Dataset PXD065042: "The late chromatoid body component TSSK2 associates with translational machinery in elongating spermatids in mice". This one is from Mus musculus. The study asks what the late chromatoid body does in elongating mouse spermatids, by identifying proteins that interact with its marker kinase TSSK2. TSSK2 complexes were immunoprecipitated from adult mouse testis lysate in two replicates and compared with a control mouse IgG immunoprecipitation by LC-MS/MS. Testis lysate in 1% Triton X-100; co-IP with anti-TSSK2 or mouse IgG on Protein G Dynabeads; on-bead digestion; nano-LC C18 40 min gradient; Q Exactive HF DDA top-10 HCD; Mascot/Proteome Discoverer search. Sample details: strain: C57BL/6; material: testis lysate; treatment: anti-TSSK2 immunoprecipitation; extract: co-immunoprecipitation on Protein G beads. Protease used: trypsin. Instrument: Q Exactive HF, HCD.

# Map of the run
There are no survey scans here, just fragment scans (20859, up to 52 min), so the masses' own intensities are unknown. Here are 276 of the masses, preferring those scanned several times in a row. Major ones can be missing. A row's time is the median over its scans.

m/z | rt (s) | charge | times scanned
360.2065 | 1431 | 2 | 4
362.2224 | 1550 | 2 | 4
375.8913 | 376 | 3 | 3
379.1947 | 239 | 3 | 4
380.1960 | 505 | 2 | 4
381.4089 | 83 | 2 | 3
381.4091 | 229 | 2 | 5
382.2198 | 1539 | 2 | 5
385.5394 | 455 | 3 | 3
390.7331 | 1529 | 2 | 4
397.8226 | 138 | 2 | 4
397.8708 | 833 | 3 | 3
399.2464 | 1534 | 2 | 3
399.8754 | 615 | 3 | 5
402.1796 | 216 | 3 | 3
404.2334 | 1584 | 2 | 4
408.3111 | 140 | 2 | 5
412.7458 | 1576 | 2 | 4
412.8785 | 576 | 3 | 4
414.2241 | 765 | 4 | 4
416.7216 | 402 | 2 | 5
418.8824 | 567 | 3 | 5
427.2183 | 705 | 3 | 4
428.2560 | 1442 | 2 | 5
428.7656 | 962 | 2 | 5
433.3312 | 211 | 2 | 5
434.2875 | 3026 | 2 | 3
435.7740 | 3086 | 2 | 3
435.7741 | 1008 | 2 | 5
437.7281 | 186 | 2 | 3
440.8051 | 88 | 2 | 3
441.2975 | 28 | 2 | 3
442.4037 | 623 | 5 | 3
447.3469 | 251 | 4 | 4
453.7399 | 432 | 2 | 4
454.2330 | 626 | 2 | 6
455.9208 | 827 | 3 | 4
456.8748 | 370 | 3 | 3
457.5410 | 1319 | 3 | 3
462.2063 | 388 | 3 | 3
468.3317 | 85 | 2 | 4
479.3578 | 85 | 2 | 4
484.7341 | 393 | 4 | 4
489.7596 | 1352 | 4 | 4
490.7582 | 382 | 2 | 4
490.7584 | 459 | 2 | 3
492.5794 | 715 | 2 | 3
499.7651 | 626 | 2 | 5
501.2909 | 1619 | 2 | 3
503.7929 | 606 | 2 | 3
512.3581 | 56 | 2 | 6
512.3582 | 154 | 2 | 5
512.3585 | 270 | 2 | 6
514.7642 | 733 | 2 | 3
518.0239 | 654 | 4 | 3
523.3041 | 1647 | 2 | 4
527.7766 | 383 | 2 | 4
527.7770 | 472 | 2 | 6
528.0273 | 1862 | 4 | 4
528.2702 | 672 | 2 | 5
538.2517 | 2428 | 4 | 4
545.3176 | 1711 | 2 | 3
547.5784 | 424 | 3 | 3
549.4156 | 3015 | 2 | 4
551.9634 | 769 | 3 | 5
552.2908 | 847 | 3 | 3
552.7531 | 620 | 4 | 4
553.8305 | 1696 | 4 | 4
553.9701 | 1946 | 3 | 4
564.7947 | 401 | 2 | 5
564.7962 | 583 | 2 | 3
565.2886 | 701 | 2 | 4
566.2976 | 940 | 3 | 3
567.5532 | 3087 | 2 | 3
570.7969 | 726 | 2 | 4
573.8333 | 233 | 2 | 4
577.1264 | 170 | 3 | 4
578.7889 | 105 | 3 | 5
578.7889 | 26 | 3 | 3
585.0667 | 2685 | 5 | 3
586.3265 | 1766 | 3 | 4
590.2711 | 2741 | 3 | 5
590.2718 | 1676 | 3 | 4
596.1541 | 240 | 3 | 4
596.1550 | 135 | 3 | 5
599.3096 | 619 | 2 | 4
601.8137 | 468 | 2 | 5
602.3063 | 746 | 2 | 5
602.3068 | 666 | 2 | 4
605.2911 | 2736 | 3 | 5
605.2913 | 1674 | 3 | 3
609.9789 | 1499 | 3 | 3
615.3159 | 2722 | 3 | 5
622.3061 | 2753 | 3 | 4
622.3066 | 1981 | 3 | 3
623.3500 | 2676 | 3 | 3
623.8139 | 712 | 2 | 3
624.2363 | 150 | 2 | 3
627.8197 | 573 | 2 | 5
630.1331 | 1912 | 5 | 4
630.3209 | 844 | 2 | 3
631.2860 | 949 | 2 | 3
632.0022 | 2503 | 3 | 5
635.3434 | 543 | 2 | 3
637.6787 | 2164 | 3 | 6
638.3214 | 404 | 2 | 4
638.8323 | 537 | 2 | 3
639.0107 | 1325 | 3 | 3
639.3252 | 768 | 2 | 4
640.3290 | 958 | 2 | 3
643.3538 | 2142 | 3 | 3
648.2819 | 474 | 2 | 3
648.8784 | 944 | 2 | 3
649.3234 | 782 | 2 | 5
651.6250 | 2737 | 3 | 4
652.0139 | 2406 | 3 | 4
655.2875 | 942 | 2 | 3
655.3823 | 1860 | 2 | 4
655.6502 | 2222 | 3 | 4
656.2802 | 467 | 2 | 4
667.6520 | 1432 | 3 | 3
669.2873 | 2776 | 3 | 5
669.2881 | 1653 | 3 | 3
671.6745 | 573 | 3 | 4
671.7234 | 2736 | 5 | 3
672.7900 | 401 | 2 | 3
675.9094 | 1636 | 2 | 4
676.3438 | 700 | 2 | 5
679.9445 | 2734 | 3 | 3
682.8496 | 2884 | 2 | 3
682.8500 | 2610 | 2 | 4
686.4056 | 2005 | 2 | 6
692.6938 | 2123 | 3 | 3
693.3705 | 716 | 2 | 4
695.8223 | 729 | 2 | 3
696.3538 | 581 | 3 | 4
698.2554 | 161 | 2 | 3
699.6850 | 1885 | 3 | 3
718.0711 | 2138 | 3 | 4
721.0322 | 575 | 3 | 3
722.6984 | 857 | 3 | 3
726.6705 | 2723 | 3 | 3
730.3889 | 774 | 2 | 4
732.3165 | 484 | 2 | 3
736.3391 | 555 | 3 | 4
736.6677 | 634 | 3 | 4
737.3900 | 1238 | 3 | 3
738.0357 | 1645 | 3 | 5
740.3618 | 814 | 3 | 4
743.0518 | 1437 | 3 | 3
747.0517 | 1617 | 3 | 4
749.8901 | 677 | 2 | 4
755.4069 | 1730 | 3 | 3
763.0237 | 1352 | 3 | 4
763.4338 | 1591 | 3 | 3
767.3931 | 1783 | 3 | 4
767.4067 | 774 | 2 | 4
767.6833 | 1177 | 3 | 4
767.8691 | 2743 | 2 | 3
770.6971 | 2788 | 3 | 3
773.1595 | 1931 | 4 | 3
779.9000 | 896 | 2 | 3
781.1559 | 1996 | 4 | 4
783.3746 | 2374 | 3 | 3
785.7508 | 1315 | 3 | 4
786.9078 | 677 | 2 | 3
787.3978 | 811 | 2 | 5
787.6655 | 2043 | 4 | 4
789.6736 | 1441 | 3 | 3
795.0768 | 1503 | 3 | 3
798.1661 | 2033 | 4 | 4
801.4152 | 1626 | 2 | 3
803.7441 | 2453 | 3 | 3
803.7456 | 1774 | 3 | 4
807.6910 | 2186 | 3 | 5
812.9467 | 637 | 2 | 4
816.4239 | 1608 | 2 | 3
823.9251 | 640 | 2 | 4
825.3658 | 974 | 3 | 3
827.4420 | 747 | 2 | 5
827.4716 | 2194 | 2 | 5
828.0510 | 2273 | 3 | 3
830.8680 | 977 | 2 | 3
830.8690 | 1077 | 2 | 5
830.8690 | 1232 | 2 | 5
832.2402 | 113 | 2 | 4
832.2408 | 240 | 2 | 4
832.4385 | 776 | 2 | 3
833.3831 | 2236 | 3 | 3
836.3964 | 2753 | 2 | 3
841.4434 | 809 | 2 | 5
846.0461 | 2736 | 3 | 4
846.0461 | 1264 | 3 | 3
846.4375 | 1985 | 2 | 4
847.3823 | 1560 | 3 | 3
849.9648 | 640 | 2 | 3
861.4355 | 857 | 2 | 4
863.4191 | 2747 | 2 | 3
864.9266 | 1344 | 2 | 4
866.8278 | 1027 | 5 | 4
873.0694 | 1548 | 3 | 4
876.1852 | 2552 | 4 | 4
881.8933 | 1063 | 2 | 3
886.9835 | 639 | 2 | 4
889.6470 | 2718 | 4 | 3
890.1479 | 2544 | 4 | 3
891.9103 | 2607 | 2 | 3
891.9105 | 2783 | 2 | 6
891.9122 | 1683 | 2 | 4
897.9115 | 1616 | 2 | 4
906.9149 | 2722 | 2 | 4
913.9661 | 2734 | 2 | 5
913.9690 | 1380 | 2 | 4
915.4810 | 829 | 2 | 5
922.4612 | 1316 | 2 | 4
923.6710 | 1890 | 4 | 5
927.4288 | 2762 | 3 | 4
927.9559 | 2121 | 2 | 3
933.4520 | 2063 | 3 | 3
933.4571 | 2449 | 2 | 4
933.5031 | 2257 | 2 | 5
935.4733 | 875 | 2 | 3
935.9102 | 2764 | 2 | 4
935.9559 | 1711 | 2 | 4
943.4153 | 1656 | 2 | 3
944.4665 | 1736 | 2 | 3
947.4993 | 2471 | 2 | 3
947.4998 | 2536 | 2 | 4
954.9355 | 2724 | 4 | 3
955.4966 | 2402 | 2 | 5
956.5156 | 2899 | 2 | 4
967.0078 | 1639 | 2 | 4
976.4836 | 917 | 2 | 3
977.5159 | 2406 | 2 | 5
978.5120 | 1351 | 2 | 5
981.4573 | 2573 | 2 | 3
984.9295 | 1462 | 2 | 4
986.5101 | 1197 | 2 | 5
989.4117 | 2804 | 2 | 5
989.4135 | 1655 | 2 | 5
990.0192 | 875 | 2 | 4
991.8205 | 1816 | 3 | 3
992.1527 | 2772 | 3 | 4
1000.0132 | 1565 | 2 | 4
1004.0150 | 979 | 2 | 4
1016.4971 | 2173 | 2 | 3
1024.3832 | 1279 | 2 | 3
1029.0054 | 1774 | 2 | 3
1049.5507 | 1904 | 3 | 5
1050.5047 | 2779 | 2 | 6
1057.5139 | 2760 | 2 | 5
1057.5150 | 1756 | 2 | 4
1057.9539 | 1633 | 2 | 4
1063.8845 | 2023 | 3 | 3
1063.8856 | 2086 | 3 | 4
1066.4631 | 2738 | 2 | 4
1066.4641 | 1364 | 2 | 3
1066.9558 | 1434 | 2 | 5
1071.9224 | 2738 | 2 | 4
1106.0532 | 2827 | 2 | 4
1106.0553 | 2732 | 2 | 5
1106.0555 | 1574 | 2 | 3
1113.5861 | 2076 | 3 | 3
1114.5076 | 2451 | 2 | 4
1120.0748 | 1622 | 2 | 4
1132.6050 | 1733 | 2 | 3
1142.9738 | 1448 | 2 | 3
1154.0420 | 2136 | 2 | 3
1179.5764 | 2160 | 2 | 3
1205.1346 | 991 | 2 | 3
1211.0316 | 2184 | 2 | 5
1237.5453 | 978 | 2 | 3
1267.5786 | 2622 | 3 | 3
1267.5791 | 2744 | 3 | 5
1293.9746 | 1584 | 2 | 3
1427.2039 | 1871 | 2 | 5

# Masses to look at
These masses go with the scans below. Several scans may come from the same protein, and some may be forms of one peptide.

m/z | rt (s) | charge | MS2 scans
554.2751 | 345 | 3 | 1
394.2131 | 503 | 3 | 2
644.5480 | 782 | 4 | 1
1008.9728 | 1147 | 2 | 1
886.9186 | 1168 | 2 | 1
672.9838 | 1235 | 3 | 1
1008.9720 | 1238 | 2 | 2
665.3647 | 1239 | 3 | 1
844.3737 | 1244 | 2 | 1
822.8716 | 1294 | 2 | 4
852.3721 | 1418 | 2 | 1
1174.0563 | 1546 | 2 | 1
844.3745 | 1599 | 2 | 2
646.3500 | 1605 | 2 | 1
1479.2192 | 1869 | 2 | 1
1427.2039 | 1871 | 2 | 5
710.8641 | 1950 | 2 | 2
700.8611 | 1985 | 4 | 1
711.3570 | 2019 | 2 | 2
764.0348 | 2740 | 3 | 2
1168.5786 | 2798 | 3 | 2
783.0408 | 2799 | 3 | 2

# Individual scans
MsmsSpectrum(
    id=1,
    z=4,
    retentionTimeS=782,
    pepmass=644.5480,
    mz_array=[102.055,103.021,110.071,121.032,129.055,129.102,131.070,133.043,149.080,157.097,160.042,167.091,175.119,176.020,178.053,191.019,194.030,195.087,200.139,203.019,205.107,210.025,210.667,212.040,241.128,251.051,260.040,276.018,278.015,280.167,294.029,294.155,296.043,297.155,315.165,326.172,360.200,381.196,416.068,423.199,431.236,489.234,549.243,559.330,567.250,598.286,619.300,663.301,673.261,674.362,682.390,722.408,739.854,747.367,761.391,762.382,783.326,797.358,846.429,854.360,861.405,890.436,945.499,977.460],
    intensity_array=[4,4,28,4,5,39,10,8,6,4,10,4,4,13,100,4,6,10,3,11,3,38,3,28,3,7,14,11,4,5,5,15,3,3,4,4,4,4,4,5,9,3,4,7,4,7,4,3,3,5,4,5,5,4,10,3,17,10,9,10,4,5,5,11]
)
Candidate peptides:
#1 HGVEGSTDAKDDLC(cam)LSESDKANAR [0.99]
Assignments:
* 102.055 = imm(E)
* 110.071 = imm(H)
* 133.043 = imm(C(cam))
* 167.091 = a2
* 175.119 = y1
* 195.087 = b2
* 280.167 = y5++
* 294.155 = b3
* 315.165 = int(DAK)
* 360.200 = y3
* 381.196 = y7++
* 423.199 = b4
* 431.236 = y4
* 489.234 = y9++
* 549.243 = b11++
* 559.330 = y5
* 567.250 = b6
* 598.286 = y16+++
* 663.301 = b13++
* 674.362 = y6
* 739.854 = y13++
* 761.391 = y7
* 783.326 = b8
* 797.358 = y14++
* 854.360 = b9
* 861.405 = y15++
* 890.436 = y8
* 977.460 = y9

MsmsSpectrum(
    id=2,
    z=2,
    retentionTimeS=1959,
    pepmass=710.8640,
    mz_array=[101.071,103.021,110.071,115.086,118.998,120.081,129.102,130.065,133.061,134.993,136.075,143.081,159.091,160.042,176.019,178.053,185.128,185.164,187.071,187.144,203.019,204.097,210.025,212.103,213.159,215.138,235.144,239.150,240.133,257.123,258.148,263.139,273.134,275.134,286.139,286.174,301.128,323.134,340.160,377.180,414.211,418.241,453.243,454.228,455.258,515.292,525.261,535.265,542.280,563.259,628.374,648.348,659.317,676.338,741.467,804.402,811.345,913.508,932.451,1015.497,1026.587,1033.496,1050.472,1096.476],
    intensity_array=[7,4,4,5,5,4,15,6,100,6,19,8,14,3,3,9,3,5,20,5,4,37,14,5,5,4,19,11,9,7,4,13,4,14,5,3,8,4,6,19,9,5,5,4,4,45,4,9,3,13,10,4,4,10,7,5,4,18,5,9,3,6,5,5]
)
Candidate peptides:
#1 YVNWIQQTIAAN [0.99]
Assignments:
* 101.071 = imm(Q)
* 115.086 = int(AA-CO)
* 133.061 = y1
* 136.075 = imm(Y)
* 143.081 = int(AA)
* 159.091 = imm(W)
* 185.128 = int(IA)
* 187.071 = y2-NH3
* 187.144 = int(TI-CO)
* 204.097 = y2
* 215.138 = int(TI)
* 235.144 = a2
* 257.123 = y3-H2O
* 263.139 = b2
* 273.134 = int(NW-CO)
* 275.134 = y3
* 286.174 = int(TIA)
* 301.128 = int(NW)
* 377.180 = b3
* 414.211 = int(NWI)
* 535.265 = a4
* 563.259 = b4
* 648.348 = a5
* 659.317 = b5-NH3
* 676.338 = b5
* 804.402 = b6
* 932.451 = b7
* 1015.497 = b8-H2O
* 1033.496 = b8

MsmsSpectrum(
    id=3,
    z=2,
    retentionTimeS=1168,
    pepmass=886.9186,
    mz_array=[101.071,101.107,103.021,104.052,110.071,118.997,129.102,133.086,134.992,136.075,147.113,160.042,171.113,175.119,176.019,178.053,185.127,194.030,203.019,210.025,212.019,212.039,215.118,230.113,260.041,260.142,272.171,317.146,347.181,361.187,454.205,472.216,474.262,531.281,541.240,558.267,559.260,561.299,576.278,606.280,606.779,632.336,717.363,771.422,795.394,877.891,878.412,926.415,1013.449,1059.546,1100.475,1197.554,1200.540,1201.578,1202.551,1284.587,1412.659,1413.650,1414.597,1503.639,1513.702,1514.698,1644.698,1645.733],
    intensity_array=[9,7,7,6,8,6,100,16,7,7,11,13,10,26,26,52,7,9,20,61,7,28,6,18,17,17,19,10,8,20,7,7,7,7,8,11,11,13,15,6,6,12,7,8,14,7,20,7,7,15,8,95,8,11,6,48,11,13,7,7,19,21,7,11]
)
Candidate peptides:
#1 KMTQSPSSMYASLGER [0.99]
Assignments:
* 101.071 = imm(Q)
* 101.107 = a1
* 104.052 = imm(M)
* 136.075 = imm(Y)
* 175.119 = y1
* 260.142 = b2
* 317.146 = int(TQS)
* 361.187 = b3
* 472.216 = b4-NH3
* 474.262 = y4
* 558.267 = b5-H2O
* 559.260 = b5-NH3
* 561.299 = y5
* 576.278 = b5
* 606.779 = b11++
* 632.336 = y6
* 795.394 = y7
* 878.412 = precursor-NH3++
* 1197.554 = y11
* 1284.587 = y12
* 1412.659 = b13
* 1513.702 = y14
* 1514.698 = y14 iso1

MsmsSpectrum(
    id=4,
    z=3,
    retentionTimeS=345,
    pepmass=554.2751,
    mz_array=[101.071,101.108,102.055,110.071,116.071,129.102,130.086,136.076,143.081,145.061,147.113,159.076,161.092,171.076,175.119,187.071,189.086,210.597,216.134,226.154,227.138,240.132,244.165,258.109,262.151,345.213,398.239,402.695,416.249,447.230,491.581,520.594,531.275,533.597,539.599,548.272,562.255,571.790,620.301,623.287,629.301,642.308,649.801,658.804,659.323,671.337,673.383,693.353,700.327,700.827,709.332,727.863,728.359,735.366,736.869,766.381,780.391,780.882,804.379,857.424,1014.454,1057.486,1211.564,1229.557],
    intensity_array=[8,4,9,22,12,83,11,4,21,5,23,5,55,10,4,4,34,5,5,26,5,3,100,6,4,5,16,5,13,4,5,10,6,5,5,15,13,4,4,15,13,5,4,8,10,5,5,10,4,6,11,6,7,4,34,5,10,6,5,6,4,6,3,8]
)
Candidate peptides:
#1 TSSKDREPTQDATPK [0.99]
Assignments:
* 101.071 = imm(Q)
* 101.108 = imm(K)
* 102.055 = imm(E)
* 129.102 = y1-H2O
* 130.086 = y1-NH3
* 147.113 = y1
* 159.076 = int(DA-CO)
* 161.092 = a2
* 171.076 = b2-H2O
* 187.071 = int(DA)
* 189.086 = b2
* 216.134 = int(SK)
* 226.154 = y2-H2O
* 227.138 = y2-NH3
* 244.165 = y2
* 258.109 = b3-H2O
* 345.213 = y3
* 398.239 = y4-H2O
* 402.695 = b7++
* 416.249 = y4
* 491.581 = y13+++
* 520.594 = y14+++
* 531.275 = y5
* 548.272 = precursor-H2O+++
* 571.790 = y10++
* 620.301 = y11-H2O++
* 623.287 = b11++
* 629.301 = y11++
* 642.308 = y6-NH3
* 649.801 = b12-H2O++
* 658.804 = b12++
* 693.353 = y12++
* 700.327 = b13-H2O++
* 700.827 = b13-H2O++ iso1
* 709.332 = b13++
* 727.863 = y13-H2O++
* 728.359 = y13-NH3++
* 736.869 = y13++
* 780.391 = y14++
* 804.379 = b7

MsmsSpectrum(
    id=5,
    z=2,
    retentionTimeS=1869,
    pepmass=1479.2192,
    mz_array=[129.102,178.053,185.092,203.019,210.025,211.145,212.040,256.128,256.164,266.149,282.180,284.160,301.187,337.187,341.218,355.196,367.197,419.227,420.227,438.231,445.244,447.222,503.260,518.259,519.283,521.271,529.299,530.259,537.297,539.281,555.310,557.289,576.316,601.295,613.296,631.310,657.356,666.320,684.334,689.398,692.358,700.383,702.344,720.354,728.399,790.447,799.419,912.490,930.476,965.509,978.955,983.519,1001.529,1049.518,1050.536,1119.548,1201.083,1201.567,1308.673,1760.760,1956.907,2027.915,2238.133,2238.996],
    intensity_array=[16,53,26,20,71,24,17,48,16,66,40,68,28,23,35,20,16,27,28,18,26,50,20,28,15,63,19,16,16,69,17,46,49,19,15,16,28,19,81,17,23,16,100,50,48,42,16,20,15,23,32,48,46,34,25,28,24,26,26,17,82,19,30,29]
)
Candidate peptides:
#1 TTTAPSVYPLVPGC(cam)SDTSGSSVTLGC(cam)LVK via the M+3 peak [0.60]
#2 something else [0.40]
Assignments:
* 129.102 = y1-H2O
* 185.092 = b2-H2O
* 576.316 = y5
* 689.398 = y6
* 790.447 = y7
* 1308.673 = y13

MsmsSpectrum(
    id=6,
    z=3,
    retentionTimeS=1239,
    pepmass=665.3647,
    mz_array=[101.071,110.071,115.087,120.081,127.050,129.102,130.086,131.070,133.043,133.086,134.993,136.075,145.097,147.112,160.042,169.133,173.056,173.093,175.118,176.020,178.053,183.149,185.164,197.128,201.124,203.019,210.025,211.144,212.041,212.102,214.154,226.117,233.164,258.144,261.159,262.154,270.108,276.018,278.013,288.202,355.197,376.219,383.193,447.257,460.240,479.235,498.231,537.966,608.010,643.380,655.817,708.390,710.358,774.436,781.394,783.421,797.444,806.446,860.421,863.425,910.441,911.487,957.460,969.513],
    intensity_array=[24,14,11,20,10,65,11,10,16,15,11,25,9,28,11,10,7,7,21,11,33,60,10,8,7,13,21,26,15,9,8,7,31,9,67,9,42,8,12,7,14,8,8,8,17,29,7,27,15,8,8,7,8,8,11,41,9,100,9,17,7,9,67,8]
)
Candidate peptides:
#1 GDPLPVKDRIEMPVATQK [0.90]
Assignments:
* 101.071 = imm(Q)
* 129.102 = y1-H2O
* 130.086 = y1-NH3
* 147.112 = y1
* 173.056 = b2
* 258.144 = y2-NH3
* 270.108 = b3
* 355.197 = a4
* 376.219 = y3
* 383.193 = b4
* 447.257 = y4
* 608.010 = y16+++
* 643.380 = y6
* 708.390 = y12++
* 797.444 = y14-H2O++
* 806.446 = y14++

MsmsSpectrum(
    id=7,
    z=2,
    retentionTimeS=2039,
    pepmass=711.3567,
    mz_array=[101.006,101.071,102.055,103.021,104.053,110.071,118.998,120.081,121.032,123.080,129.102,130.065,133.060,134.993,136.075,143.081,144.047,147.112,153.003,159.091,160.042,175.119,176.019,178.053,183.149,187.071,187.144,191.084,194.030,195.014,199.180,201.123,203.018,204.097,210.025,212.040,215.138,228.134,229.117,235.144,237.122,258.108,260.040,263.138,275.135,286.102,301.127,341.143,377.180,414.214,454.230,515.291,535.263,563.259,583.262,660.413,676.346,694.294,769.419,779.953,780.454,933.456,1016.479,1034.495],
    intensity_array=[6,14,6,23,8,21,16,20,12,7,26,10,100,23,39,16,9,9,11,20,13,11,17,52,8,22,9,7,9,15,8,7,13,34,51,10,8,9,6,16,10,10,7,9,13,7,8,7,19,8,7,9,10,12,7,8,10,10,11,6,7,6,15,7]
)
Relative to scan 2, the neutral mass is about 0.99 Da heavier. Recurring here: that scan's b2, b3, b4, b5, y1, y2 and y3. Moved by the same mass: scan 2's b8 to 1034.495.
Candidate peptides:
#1 YVNWIQQ(deam)TIAAN [0.55]
#2 YVNWIQ(deam)QTIAAN [0.45]
The peaks do not settle the modification site.
Assignments for the first candidate:
* 101.071 = imm(Q)
* 133.060 = y1
* 136.075 = imm(Y)
* 159.091 = imm(W)
* 187.071 = y2-NH3
* 204.097 = y2
* 235.144 = a2
* 258.108 = y3-NH3
* 263.138 = b2
* 275.135 = y3
* 377.180 = b3
* 414.214 = int(NWI)
* 535.263 = a4
* 563.259 = b4
* 676.346 = b5
* 1016.479 = b8-H2O
* 1034.495 = b8

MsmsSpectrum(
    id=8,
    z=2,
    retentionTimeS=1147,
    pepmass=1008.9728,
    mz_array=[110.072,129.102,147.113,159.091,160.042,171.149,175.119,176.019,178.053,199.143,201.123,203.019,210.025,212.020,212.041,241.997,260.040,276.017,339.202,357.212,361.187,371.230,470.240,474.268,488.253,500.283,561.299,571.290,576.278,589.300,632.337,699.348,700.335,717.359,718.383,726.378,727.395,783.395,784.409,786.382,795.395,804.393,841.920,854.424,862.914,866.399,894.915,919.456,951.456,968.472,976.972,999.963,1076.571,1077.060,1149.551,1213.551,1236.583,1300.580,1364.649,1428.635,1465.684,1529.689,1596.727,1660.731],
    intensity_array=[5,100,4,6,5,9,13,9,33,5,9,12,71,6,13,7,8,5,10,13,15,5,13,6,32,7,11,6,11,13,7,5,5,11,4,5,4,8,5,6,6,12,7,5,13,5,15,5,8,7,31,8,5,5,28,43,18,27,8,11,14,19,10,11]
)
Against scan 3, this peptide measures about 244.11 Da heavier. Shared peaks include that scan's y1, y4, y5, y6 and y7.
Candidate peptides:
#1 DIKMTQSPSSM(ox)YASLGER [0.98]
Assignments:
* 175.119 = y1
* 201.123 = a2
* 339.202 = b3-H2O
* 357.212 = b3
* 361.187 = y3
* 470.240 = b4-H2O
* 474.268 = y4
* 488.253 = b4
* 561.299 = y5
* 571.290 = b5-H2O
* 589.300 = b5
* 632.337 = y6
* 699.348 = b6-H2O
* 700.335 = b6-NH3
* 717.359 = b6
* 786.382 = b7-H2O
* 795.395 = y7
* 804.393 = b7
* 862.914 = y16-CH4SO++
* 894.915 = y16++
* 919.456 = y17-CH4SO++
* 951.456 = y17++
* 976.972 = precursor-CH4SO++
* 999.963 = precursor-H2O++
* 1149.551 = y11-CH4SO
* 1213.551 = y11
* 1236.583 = y12-CH4SO
* 1300.580 = y12
* 1364.649 = y13-CH4SO
* 1428.635 = y13
* 1465.684 = y14-CH4SO
* 1529.689 = y14
* 1596.727 = y15-CH4SO
* 1660.731 = y15

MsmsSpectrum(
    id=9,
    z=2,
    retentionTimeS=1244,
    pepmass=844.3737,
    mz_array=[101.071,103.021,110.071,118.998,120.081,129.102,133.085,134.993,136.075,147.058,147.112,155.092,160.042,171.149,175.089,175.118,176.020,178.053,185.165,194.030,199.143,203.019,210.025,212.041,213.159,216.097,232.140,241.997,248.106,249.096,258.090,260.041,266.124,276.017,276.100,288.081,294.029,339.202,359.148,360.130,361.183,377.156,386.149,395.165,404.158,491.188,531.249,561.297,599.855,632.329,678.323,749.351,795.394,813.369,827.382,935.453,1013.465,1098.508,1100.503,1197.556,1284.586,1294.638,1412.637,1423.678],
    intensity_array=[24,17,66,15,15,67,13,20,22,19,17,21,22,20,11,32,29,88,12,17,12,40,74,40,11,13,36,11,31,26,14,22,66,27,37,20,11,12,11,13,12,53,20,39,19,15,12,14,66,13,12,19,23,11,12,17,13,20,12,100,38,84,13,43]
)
Compared with scan 3, the neutral mass is about 85.09 Da lighter. Shared peaks include that scan's y1, y5, y6, y7, y11 and y12. Moved by the same mass: that scan's b3 to 276.100 (b2 here), b5 to 491.188 (b4 here).
Candidate peptides:
#1 (carb)-MTQSPSSMYASLGER [0.80]
#2 something else [0.20]
Assignments:
* 101.071 = imm(Q)
* 136.075 = imm(Y)
* 147.058 = a1
* 175.118 = y1
* 248.106 = a2
* 258.090 = b2-H2O
* 276.100 = b2
* 361.183 = y3
* 386.149 = b3-H2O
* 404.158 = b3
* 491.188 = b4
* 561.297 = y5
* 632.329 = y6
* 795.394 = y7
* 1013.465 = y9
* 1100.503 = y10
* 1197.556 = y11
* 1284.586 = y12
* 1412.637 = y13

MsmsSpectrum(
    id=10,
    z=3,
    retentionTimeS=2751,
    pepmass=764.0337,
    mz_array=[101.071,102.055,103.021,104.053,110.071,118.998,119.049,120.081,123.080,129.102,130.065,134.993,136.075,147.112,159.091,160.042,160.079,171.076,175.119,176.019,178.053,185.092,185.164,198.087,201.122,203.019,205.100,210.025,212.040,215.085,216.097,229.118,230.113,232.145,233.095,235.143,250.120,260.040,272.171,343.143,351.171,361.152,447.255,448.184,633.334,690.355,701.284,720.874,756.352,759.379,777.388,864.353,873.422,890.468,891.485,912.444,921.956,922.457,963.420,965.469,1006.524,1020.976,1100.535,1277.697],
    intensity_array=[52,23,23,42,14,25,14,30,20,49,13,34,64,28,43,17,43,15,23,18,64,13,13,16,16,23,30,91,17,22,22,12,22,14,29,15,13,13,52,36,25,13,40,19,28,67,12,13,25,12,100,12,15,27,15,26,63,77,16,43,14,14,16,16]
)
Candidate peptides:
#1 MTQSPSSMYVSLGEAVTITC(cam)K [0.90]
Assignments:
* 101.071 = imm(Q)
* 102.055 = imm(E)
* 104.053 = imm(M)
* 129.102 = y1-H2O
* 136.075 = imm(Y)
* 147.112 = y1
* 205.100 = a2
* 215.085 = b2-H2O
* 233.095 = b2
* 343.143 = b3-H2O
* 361.152 = b3
* 448.184 = b4
* 701.284 = b7-H2O
* 720.874 = y13++
* 777.388 = y14-H2O++
* 873.422 = y16++
* 921.956 = y17++
* 922.457 = y17++ iso1
* 965.469 = y18++
* 1020.976 = y19-NH3++

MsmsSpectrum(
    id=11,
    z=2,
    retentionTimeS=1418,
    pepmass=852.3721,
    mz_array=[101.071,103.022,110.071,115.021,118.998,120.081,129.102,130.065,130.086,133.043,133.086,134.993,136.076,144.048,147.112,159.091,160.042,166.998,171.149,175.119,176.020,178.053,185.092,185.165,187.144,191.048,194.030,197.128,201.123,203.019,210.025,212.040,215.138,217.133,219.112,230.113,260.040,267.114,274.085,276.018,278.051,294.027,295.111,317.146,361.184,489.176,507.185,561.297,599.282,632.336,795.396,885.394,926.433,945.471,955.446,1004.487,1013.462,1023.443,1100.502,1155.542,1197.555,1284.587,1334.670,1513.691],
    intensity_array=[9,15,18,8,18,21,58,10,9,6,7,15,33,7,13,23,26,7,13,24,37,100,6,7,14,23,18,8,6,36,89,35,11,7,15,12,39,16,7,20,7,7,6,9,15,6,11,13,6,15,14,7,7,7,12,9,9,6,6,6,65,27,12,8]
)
Compared with scan 8, this peptide measures about 313.20 Da lighter. Shared peaks include that scan's y1, y3, y5, y6 and y7.
Candidate peptides:
#1 (carb)-M(ox)TQSPSSMYASLGER [0.90]
Assignments:
* 101.071 = imm(Q)
* 136.076 = imm(Y)
* 175.119 = y1
* 191.048 = b1
* 274.085 = b2-H2O
* 317.146 = int(TQS)
* 361.184 = y3
* 489.176 = b4-H2O
* 507.185 = b4
* 561.297 = y5
* 599.282 = y11++
* 632.336 = y6
* 795.396 = y7
* 926.433 = y8
* 1013.462 = y9
* 1100.502 = y10
* 1197.555 = y11
* 1284.587 = y12
* 1513.691 = y14

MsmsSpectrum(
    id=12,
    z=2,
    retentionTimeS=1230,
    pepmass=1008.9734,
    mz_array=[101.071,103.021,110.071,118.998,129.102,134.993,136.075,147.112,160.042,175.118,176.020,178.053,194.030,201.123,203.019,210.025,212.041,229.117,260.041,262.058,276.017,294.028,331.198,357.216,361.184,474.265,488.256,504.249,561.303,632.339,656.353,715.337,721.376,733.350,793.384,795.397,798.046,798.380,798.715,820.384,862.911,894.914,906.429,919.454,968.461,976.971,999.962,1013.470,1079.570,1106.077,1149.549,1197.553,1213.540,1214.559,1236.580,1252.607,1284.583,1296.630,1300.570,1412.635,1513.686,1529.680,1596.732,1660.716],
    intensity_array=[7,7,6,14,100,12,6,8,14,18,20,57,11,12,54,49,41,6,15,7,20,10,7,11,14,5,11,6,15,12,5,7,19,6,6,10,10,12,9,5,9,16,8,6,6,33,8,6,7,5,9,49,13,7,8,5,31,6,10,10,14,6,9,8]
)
The same precursor as scan 8. A modification may sit on another residue here, which would move the fragments between the two sites. The peaks in common include scan 8's y1, y3, y4, y5, y6, y7, y15 and y16++.
Candidate peptides:
#1 DIKM(ox)TQSPSSMYASLGER [0.99]
Assignments:
* 101.071 = imm(Q)
* 136.075 = imm(Y)
* 175.118 = y1
* 201.123 = a2
* 229.117 = b2
* 357.216 = b3
* 361.184 = y3
* 474.265 = y4
* 504.249 = b4
* 561.303 = y5
* 632.339 = y6
* 715.337 = b6-H2O
* 733.350 = b6
* 795.397 = y7
* 820.384 = b7
* 862.911 = y16-CH4SO++
* 894.914 = y16++
* 976.971 = precursor-CH4SO++
* 999.962 = precursor-H2O++
* 1013.470 = y9
* 1197.553 = y11
* 1284.583 = y12
* 1412.635 = y13
* 1513.686 = y14
* 1596.732 = y15-CH4SO
* 1660.716 = y15

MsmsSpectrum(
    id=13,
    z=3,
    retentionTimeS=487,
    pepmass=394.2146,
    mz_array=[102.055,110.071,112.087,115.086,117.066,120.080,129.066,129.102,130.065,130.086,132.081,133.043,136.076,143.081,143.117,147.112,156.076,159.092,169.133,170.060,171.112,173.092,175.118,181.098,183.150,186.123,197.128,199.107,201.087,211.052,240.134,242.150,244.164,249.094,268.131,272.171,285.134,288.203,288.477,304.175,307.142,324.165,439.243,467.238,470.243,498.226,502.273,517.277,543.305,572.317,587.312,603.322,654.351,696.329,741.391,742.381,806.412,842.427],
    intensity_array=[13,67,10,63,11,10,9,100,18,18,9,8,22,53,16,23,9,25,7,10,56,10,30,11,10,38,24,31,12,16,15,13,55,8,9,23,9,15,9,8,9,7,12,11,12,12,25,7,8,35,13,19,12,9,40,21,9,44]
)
Candidate peptides:
#1 AAVPTSSSVHPK [0.99]
Assignments:
* 110.071 = imm(H)
* 115.086 = a2
* 129.102 = y1-H2O
* 130.086 = y1-NH3
* 143.081 = b2
* 147.112 = y1
* 242.150 = b3
* 244.164 = y2
* 324.165 = int(SVH)
* 470.243 = y9++
* 654.351 = y6
* 741.391 = y7
* 842.427 = y8

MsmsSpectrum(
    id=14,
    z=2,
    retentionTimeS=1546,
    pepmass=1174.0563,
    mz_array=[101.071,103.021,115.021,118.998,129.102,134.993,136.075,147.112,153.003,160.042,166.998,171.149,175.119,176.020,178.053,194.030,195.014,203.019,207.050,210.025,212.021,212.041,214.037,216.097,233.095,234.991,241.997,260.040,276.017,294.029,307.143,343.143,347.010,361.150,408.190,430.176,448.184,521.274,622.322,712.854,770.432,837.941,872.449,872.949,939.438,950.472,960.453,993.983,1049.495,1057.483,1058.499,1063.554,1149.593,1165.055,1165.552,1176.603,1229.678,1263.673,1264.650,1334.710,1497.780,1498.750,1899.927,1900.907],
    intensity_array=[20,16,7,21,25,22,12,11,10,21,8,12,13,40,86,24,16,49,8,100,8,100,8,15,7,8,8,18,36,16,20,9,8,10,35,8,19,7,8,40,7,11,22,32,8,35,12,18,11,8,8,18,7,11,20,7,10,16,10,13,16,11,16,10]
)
Candidate peptides:
#1 MTQSPSSMYASLGERVTITC(cam)K [0.99]
Assignments:
* 101.071 = imm(Q)
* 129.102 = y1-H2O
* 136.075 = imm(Y)
* 147.112 = y1
* 233.095 = b2
* 307.143 = y2
* 343.143 = b3-H2O
* 361.150 = b3
* 408.190 = y3
* 430.176 = b4-H2O
* 448.184 = b4
* 521.274 = y4
* 622.322 = y5
* 950.472 = y17++
* 993.983 = y18++
* 1049.495 = y19-NH3++
* 1063.554 = y9
* 1165.055 = precursor-H2O++
* 1165.552 = precursor-NH3++
* 1263.673 = y11
* 1334.710 = y12
* 1497.780 = y13
* 1899.927 = y17

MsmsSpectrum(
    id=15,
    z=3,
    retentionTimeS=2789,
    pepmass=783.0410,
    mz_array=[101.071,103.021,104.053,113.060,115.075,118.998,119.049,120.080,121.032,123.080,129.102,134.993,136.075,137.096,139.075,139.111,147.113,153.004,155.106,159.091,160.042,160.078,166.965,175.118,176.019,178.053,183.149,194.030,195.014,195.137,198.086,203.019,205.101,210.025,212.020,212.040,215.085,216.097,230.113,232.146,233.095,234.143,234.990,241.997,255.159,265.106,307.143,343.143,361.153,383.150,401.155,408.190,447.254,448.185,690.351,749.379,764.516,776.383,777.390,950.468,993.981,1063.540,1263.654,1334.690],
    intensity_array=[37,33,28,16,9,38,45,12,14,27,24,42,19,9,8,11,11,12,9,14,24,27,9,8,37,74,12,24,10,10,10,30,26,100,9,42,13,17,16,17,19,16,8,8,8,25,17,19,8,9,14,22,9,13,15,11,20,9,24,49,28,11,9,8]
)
Same neutral mass as scan 14, at another charge, but 21 min later. The peaks in common include that scan's b2, b3, b4, y1, y2, y3, y17++ and y18++.
Candidate peptides:
#1 MTQSPSSMYASLGERVTITC(cam)K [0.99]
Assignments:
* 101.071 = imm(Q)
* 104.053 = imm(M)
* 129.102 = y1-H2O
* 136.075 = imm(Y)
* 147.113 = y1
* 205.101 = a2
* 215.085 = b2-H2O
* 233.095 = b2
* 307.143 = y2
* 343.143 = b3-H2O
* 361.153 = b3
* 408.190 = y3
* 448.185 = b4
* 950.468 = y17++
* 993.981 = y18++

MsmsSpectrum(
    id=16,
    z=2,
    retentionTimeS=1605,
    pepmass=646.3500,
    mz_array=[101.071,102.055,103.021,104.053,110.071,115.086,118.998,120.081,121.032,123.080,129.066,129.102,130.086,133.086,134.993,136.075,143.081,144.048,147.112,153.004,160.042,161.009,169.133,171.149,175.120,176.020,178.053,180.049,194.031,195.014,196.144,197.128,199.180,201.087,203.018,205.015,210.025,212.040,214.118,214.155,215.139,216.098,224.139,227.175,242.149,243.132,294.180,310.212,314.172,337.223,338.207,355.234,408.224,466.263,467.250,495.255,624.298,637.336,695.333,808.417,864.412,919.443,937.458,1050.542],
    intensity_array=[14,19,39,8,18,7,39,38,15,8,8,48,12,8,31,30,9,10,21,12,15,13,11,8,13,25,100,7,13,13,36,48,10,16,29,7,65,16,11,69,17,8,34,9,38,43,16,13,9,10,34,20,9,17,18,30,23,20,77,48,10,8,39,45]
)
Candidate peptides:
#1 QLLEIAESNFK [0.99]
Assignments:
* 101.071 = a1
* 102.055 = imm(E)
* 120.081 = imm(F)
* 129.102 = y1-H2O
* 130.086 = y1-NH3
* 147.112 = y1
* 199.180 = int(LL-CO)
* 201.087 = int(AE)
* 214.155 = a2
* 215.139 = int(LE-CO)
* 224.139 = b2-H2O
* 227.175 = int(LL)
* 242.149 = b2
* 243.132 = int(LE)
* 294.180 = y2
* 314.172 = int(EIA)
* 337.223 = b3-H2O
* 338.207 = b3-NH3
* 355.234 = b3
* 408.224 = y3
* 466.263 = b4-H2O
* 467.250 = b4-NH3
* 495.255 = y4
* 624.298 = y5
* 637.336 = precursor-H2O++
* 695.333 = y6
* 808.417 = y7
* 919.443 = y8-H2O
* 937.458 = y8
* 1050.542 = y9

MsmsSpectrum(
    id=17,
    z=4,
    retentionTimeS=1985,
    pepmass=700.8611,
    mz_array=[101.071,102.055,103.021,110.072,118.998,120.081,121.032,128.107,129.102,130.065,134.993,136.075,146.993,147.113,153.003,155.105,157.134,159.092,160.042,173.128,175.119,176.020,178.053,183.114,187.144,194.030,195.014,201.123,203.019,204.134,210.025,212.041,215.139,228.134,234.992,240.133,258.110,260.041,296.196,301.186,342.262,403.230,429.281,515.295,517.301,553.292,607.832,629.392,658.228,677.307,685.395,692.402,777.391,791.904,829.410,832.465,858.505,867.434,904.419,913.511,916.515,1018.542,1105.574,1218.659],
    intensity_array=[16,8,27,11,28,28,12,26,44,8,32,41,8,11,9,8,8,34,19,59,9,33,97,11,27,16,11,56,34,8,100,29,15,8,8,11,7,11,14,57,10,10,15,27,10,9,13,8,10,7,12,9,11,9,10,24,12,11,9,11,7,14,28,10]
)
Candidate peptides:
#1 VTITC(cam)KASQDINSYLSWFQQKPGK via the M+1 peak [0.98]
Assignments:
* 101.071 = imm(Q)
* 120.081 = imm(F)
* 129.102 = y1-H2O
* 136.075 = imm(Y)
* 147.113 = y1
* 159.092 = imm(W)
* 173.128 = a2
* 183.114 = b2-H2O
* 201.123 = b2
* 204.134 = y2
* 296.196 = b3-H2O
* 301.186 = y3
* 429.281 = y4
* 553.292 = y9++
* 685.395 = y6
* 791.904 = y13++
* 829.410 = y21+++
* 832.465 = y7
* 1018.542 = y8
* 1105.574 = y9
* 1218.659 = y10

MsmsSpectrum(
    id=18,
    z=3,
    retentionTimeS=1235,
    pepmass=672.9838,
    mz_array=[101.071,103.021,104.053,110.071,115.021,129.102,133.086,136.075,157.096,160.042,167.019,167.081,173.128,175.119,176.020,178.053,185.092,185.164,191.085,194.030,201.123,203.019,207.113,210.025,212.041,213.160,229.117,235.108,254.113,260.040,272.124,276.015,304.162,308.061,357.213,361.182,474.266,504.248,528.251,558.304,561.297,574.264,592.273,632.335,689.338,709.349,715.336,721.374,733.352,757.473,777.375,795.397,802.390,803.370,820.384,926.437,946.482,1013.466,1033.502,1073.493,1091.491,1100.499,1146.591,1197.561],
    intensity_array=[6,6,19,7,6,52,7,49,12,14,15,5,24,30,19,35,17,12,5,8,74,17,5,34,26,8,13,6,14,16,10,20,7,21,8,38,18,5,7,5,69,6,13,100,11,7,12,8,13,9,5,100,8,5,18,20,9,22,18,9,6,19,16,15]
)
Same neutral mass as scan 8, in a different charge state. A modification may sit on another residue here, which would move the fragments between the two sites. The peaks in common include that scan's b3, y1, y3, y4, y5, y6 and y7.
Candidate peptides:
#1 DIKM(ox)TQSPSSMYASLGER [0.99]
Assignments:
* 101.071 = imm(Q)
* 104.053 = imm(M)
* 136.075 = imm(Y)
* 157.096 = int(SP-CO)
* 167.081 = int(SP-H2O)
* 175.119 = y1
* 185.092 = int(SP)
* 201.123 = a2
* 207.113 = int(YA-CO)
* 229.117 = b2
* 235.108 = int(YA)
* 254.113 = int(SPS-H2O)
* 272.124 = int(SPS)
* 304.162 = y2
* 357.213 = b3
* 361.182 = y3
* 474.266 = y4
* 504.248 = b4
* 561.297 = y5
* 632.335 = y6
* 715.336 = b6-H2O
* 733.352 = b6
* 795.397 = y7
* 820.384 = b7
* 926.437 = y8
* 1013.466 = y9
* 1073.493 = b10-H2O
* 1091.491 = b10
* 1100.499 = y10
* 1197.561 = y11

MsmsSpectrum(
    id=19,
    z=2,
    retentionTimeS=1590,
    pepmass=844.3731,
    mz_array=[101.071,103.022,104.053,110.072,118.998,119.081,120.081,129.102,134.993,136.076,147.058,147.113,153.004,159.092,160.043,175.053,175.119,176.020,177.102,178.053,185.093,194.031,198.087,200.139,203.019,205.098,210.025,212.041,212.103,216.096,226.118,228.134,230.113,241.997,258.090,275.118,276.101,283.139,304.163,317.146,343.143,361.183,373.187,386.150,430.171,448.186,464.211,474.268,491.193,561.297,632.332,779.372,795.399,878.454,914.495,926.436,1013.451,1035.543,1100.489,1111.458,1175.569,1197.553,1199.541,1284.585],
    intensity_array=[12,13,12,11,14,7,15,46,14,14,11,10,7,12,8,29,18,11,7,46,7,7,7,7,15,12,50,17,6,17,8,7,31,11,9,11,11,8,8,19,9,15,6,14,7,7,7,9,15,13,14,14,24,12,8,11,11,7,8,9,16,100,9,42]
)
Against scan 11, the neutral mass is about 16.00 Da lighter. The peaks in common include that scan's y3, y5, y6, y7, y8, y10, y11 and y12. Shifted by that mass: that scan's b1 to 175.053, b4 to 491.193.
Candidate peptides:
#1 (carb)-MTQSPSSMYASLGER [0.90]
Assignments:
* 101.071 = imm(Q)
* 104.053 = imm(M)
* 136.076 = imm(Y)
* 147.058 = a1
* 175.053 = b1
* 175.119 = y1
* 258.090 = b2-H2O
* 276.101 = b2
* 304.163 = y2
* 317.146 = int(TQS)
* 361.183 = y3
* 386.150 = b3-H2O
* 474.268 = y4
* 491.193 = b4
* 561.297 = y5
* 632.332 = y6
* 795.399 = y7
* 926.436 = y8
* 1100.489 = y10
* 1197.553 = y11
* 1284.585 = y12

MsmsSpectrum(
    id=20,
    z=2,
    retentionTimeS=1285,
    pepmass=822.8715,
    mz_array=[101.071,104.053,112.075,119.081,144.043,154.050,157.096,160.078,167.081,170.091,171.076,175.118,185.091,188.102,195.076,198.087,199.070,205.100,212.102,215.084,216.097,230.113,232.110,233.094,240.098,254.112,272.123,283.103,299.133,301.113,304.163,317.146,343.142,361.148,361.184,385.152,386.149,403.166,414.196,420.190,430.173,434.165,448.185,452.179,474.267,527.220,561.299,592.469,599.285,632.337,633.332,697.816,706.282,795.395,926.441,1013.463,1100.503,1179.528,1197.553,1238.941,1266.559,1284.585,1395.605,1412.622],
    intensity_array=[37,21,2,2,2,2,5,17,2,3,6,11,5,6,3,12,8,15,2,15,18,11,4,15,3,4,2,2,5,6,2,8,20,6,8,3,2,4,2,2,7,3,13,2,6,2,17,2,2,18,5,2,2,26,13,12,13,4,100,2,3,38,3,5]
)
Compared with scan 19, the neutral mass is about 43.00 Da lighter. The peaks in common include that scan's y3, y4, y5, y6, y7, y8, y10 and y11. Moved by the same mass: scan 19's b2 to 233.094, b4 to 448.185.
Candidate peptides:
#1 MTQSPSSMYASLGER [0.99]
Assignments:
* 101.071 = imm(Q)
* 104.053 = imm(M)
* 157.096 = int(SP-CO)
* 167.081 = int(SP-H2O)
* 175.118 = y1
* 185.091 = int(SP)
* 188.102 = int(QS-CO)
* 198.087 = int(QS-H2O)
* 205.100 = a2
* 212.102 = int(TQ-H2O)
* 215.084 = b2-H2O
* 216.097 = int(QS)
* 230.113 = int(TQ)
* 233.094 = b2
* 254.112 = int(SPS-H2O)
* 272.123 = int(SPS)
* 299.133 = int(TQS-H2O)
* 304.163 = y2
* 317.146 = int(TQS)
* 343.142 = b3-H2O
* 361.148 = b3
* 361.184 = y3
* 403.166 = int(PSSM)
* 414.196 = int(TQSP)
* 420.190 = a4
* 430.173 = b4-H2O
* 448.185 = b4
* 474.267 = y4
* 527.220 = b5-H2O
* 561.299 = y5
* 599.285 = y11++
* 632.337 = y6
* 697.816 = y13-H2O++
* 795.395 = y7
* 926.441 = y8
* 1013.463 = y9
* 1100.503 = y10
* 1179.528 = y11-H2O
* 1197.553 = y11
* 1266.559 = b12-H2O
* 1395.605 = y13-NH3
* 1412.622 = y13

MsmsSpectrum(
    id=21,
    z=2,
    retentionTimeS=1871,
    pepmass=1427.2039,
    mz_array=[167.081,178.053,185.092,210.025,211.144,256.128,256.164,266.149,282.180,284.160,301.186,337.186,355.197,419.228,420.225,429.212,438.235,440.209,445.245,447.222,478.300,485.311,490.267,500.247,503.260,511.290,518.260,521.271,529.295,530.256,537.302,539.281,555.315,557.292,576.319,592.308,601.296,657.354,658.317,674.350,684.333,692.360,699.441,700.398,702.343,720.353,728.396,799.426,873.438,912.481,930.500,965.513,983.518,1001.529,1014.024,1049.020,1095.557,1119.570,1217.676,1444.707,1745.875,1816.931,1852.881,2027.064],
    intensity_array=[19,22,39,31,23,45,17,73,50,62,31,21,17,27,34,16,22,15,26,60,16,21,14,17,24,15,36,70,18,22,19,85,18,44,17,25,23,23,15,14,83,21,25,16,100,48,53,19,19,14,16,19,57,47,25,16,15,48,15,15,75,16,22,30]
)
Candidate peptides:
#1 TTAPSVYPLVPGC(cam)SDTSGSSVTLGC(cam)LVK [0.60]
#2 something else [0.40]
Assignments:
* 185.092 = b2-H2O
* 256.128 = b3-H2O
* 266.149 = int(PSV-H2O)
* 284.160 = int(PSV)
* 355.197 = int(APSV)
* 440.209 = b5-H2O
* 447.222 = int(PSVY)
* 529.295 = a6
* 539.281 = b6-H2O
* 557.292 = b6
* 576.319 = y5
* 692.360 = a7
* 702.343 = b7-H2O
* 720.353 = b7
* 912.481 = b9-H2O
* 930.500 = b9

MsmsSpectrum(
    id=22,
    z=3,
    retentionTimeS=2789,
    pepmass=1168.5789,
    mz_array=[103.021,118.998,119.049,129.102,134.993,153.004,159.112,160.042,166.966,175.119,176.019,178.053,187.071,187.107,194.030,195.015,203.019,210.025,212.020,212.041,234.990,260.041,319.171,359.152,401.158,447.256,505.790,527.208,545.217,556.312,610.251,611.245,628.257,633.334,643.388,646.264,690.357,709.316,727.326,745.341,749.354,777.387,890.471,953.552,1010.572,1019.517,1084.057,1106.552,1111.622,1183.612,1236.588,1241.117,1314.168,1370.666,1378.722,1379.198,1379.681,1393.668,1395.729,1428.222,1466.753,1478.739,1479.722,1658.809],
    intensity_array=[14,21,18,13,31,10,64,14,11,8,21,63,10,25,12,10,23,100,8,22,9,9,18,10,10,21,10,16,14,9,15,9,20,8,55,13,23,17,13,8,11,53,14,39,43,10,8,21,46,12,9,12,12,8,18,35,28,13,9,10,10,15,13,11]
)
Candidate peptides: unidentified
A peptide near this m/z would explain some peaks: SVGDGETVEFDVVEGEKGAEAANVTGPGGVPVKGSR [z=3] - y1 175.119, b2 187.107, y3 319.171, b6 545.217, y6 643.388, b7 646.264, b8 745.341, y10 953.552, y11 1010.572, y12 1111.622

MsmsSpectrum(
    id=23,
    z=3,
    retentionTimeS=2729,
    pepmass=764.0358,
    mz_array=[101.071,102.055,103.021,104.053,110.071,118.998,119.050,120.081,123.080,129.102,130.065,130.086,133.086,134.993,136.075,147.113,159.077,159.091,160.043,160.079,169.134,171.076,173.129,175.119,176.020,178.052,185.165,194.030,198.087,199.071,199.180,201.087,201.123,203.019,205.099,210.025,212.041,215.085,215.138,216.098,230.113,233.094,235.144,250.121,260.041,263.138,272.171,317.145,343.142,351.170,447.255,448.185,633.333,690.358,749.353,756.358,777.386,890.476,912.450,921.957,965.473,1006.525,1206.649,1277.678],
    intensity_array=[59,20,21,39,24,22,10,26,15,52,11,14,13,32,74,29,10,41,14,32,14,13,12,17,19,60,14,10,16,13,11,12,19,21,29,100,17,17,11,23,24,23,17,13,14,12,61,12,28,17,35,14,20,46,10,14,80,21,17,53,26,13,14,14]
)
Against scan 14, the neutral mass is about 57.01 Da lighter. Shared peaks include that scan's b2, b4 and y1. Shifted by that mass, divided by the ion's charge: scan 14's y3 to 351.170, y9 to 1006.525, y11 to 1206.649, y12 to 1277.678, y17++ to 921.957.
Candidate peptides:
#1 MTQSPSSMYASLGERVTITCK [0.90]
Assignments:
* 101.071 = imm(Q)
* 102.055 = imm(E)
* 104.053 = imm(M)
* 129.102 = y1-H2O
* 130.086 = y1-NH3
* 136.075 = imm(Y)
* 147.113 = y1
* 205.099 = a2
* 215.085 = b2-H2O
* 233.094 = b2
* 250.121 = y2
* 317.145 = int(TQS)
* 343.142 = b3-H2O
* 351.170 = y3
* 448.185 = b4
* 777.386 = y14-H2O++
* 921.957 = y17++
* 965.473 = y18++
* 1006.525 = y9
* 1206.649 = y11
* 1277.678 = y12

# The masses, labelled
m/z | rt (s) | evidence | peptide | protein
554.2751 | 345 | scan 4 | TSSKDREPTQDATPK | Predicted gene, 50092 (A0A3Q4EGK1)
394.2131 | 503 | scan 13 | AAVPTSSSVHPK | Predicted gene, 50092 (A0A3Q4EGK1)
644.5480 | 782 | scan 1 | HGVEGSTDAKDDLC(cam)LSESDKANAR | Ankrd42
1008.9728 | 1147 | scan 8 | DIKMTQSPSSM(ox)YASLGER | Anti-colorectal carcinoma light chain (Q7TS98)
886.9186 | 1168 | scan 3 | KMTQSPSSMYASLGER | Anti-colorectal carcinoma light chain (Q7TS98)
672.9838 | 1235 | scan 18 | DIKM(ox)TQSPSSMYASLGER | Anti-colorectal carcinoma light chain (Q7TS98)
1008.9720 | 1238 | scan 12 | DIKM(ox)TQSPSSMYASLGER | Anti-colorectal carcinoma light chain (Q7TS98)
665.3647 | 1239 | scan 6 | GDPLPVKDRIEMPVATQK | Ropn1l
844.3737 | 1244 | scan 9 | (carb)-MTQSPSSMYASLGER (uncertain) | Anti-colorectal carcinoma light chain (Q7TS98), if the peptide is right
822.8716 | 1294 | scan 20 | MTQSPSSMYASLGER | Anti-colorectal carcinoma light chain (Q7TS98)
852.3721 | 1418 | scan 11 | (carb)-M(ox)TQSPSSMYASLGER | Anti-colorectal carcinoma light chain (Q7TS98)
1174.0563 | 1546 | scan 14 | MTQSPSSMYASLGERVTITC(cam)K | Anti-colorectal carcinoma light chain (Q7TS98)
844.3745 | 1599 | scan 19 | (carb)-MTQSPSSMYASLGER | Anti-colorectal carcinoma light chain (Q7TS98)
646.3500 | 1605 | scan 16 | QLLEIAESNFK | Ankrd42
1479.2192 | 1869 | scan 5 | TTTAPSVYPLVPGC(cam)SDTSGSSVTLGC(cam)LVK via the M+3 peak (uncertain) | Ig gamma-3 chain C region (P03987), if the peptide is right
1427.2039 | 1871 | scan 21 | TTAPSVYPLVPGC(cam)SDTSGSSVTLGC(cam)LVK (uncertain) | Ig gamma-3 chain C region (P03987), if the peptide is right
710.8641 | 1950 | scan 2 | YVNWIQQTIAAN | Trypsin (P00761) of Sus scrofa, a contaminant
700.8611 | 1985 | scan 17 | VTITC(cam)KASQDINSYLSWFQQKPGK via the M+1 peak | Anti-colorectal carcinoma light chain (Q7TS98)
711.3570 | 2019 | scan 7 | YVNWIQQ(deam)TIAAN (site uncertain) | Trypsin (P00761) of Sus scrofa, a contaminant
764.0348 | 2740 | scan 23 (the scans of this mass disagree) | MTQSPSSMYASLGERVTITCK | Anti-colorectal carcinoma light chain (Q7TS98)
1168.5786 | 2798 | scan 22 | unknown | -
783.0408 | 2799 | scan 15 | MTQSPSSMYASLGERVTITC(cam)K | Anti-colorectal carcinoma light chain (Q7TS98)

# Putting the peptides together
- Scans 1 and 16: 2 peptides of Ankyrin repeat domain-containing protein 42 (Ankrd42, Q3V096). These scans cover residues 374-397 and 409-419 of its 527 residues.
- Scans 3, 8, 10, 11, 12, 14, 15, 17, 18, 19, 20 and 23: 6 peptides of Anti-colorectal carcinoma light chain (Q7TS98) or of its close relatives. Scan 9 may belong here too.
- Scans 4 and 13: 2 peptides of Predicted gene, 50092 (Gm50092, A0A3Q4EGK1). These scans cover residues 68-79 and 496-510 of its 575 residues.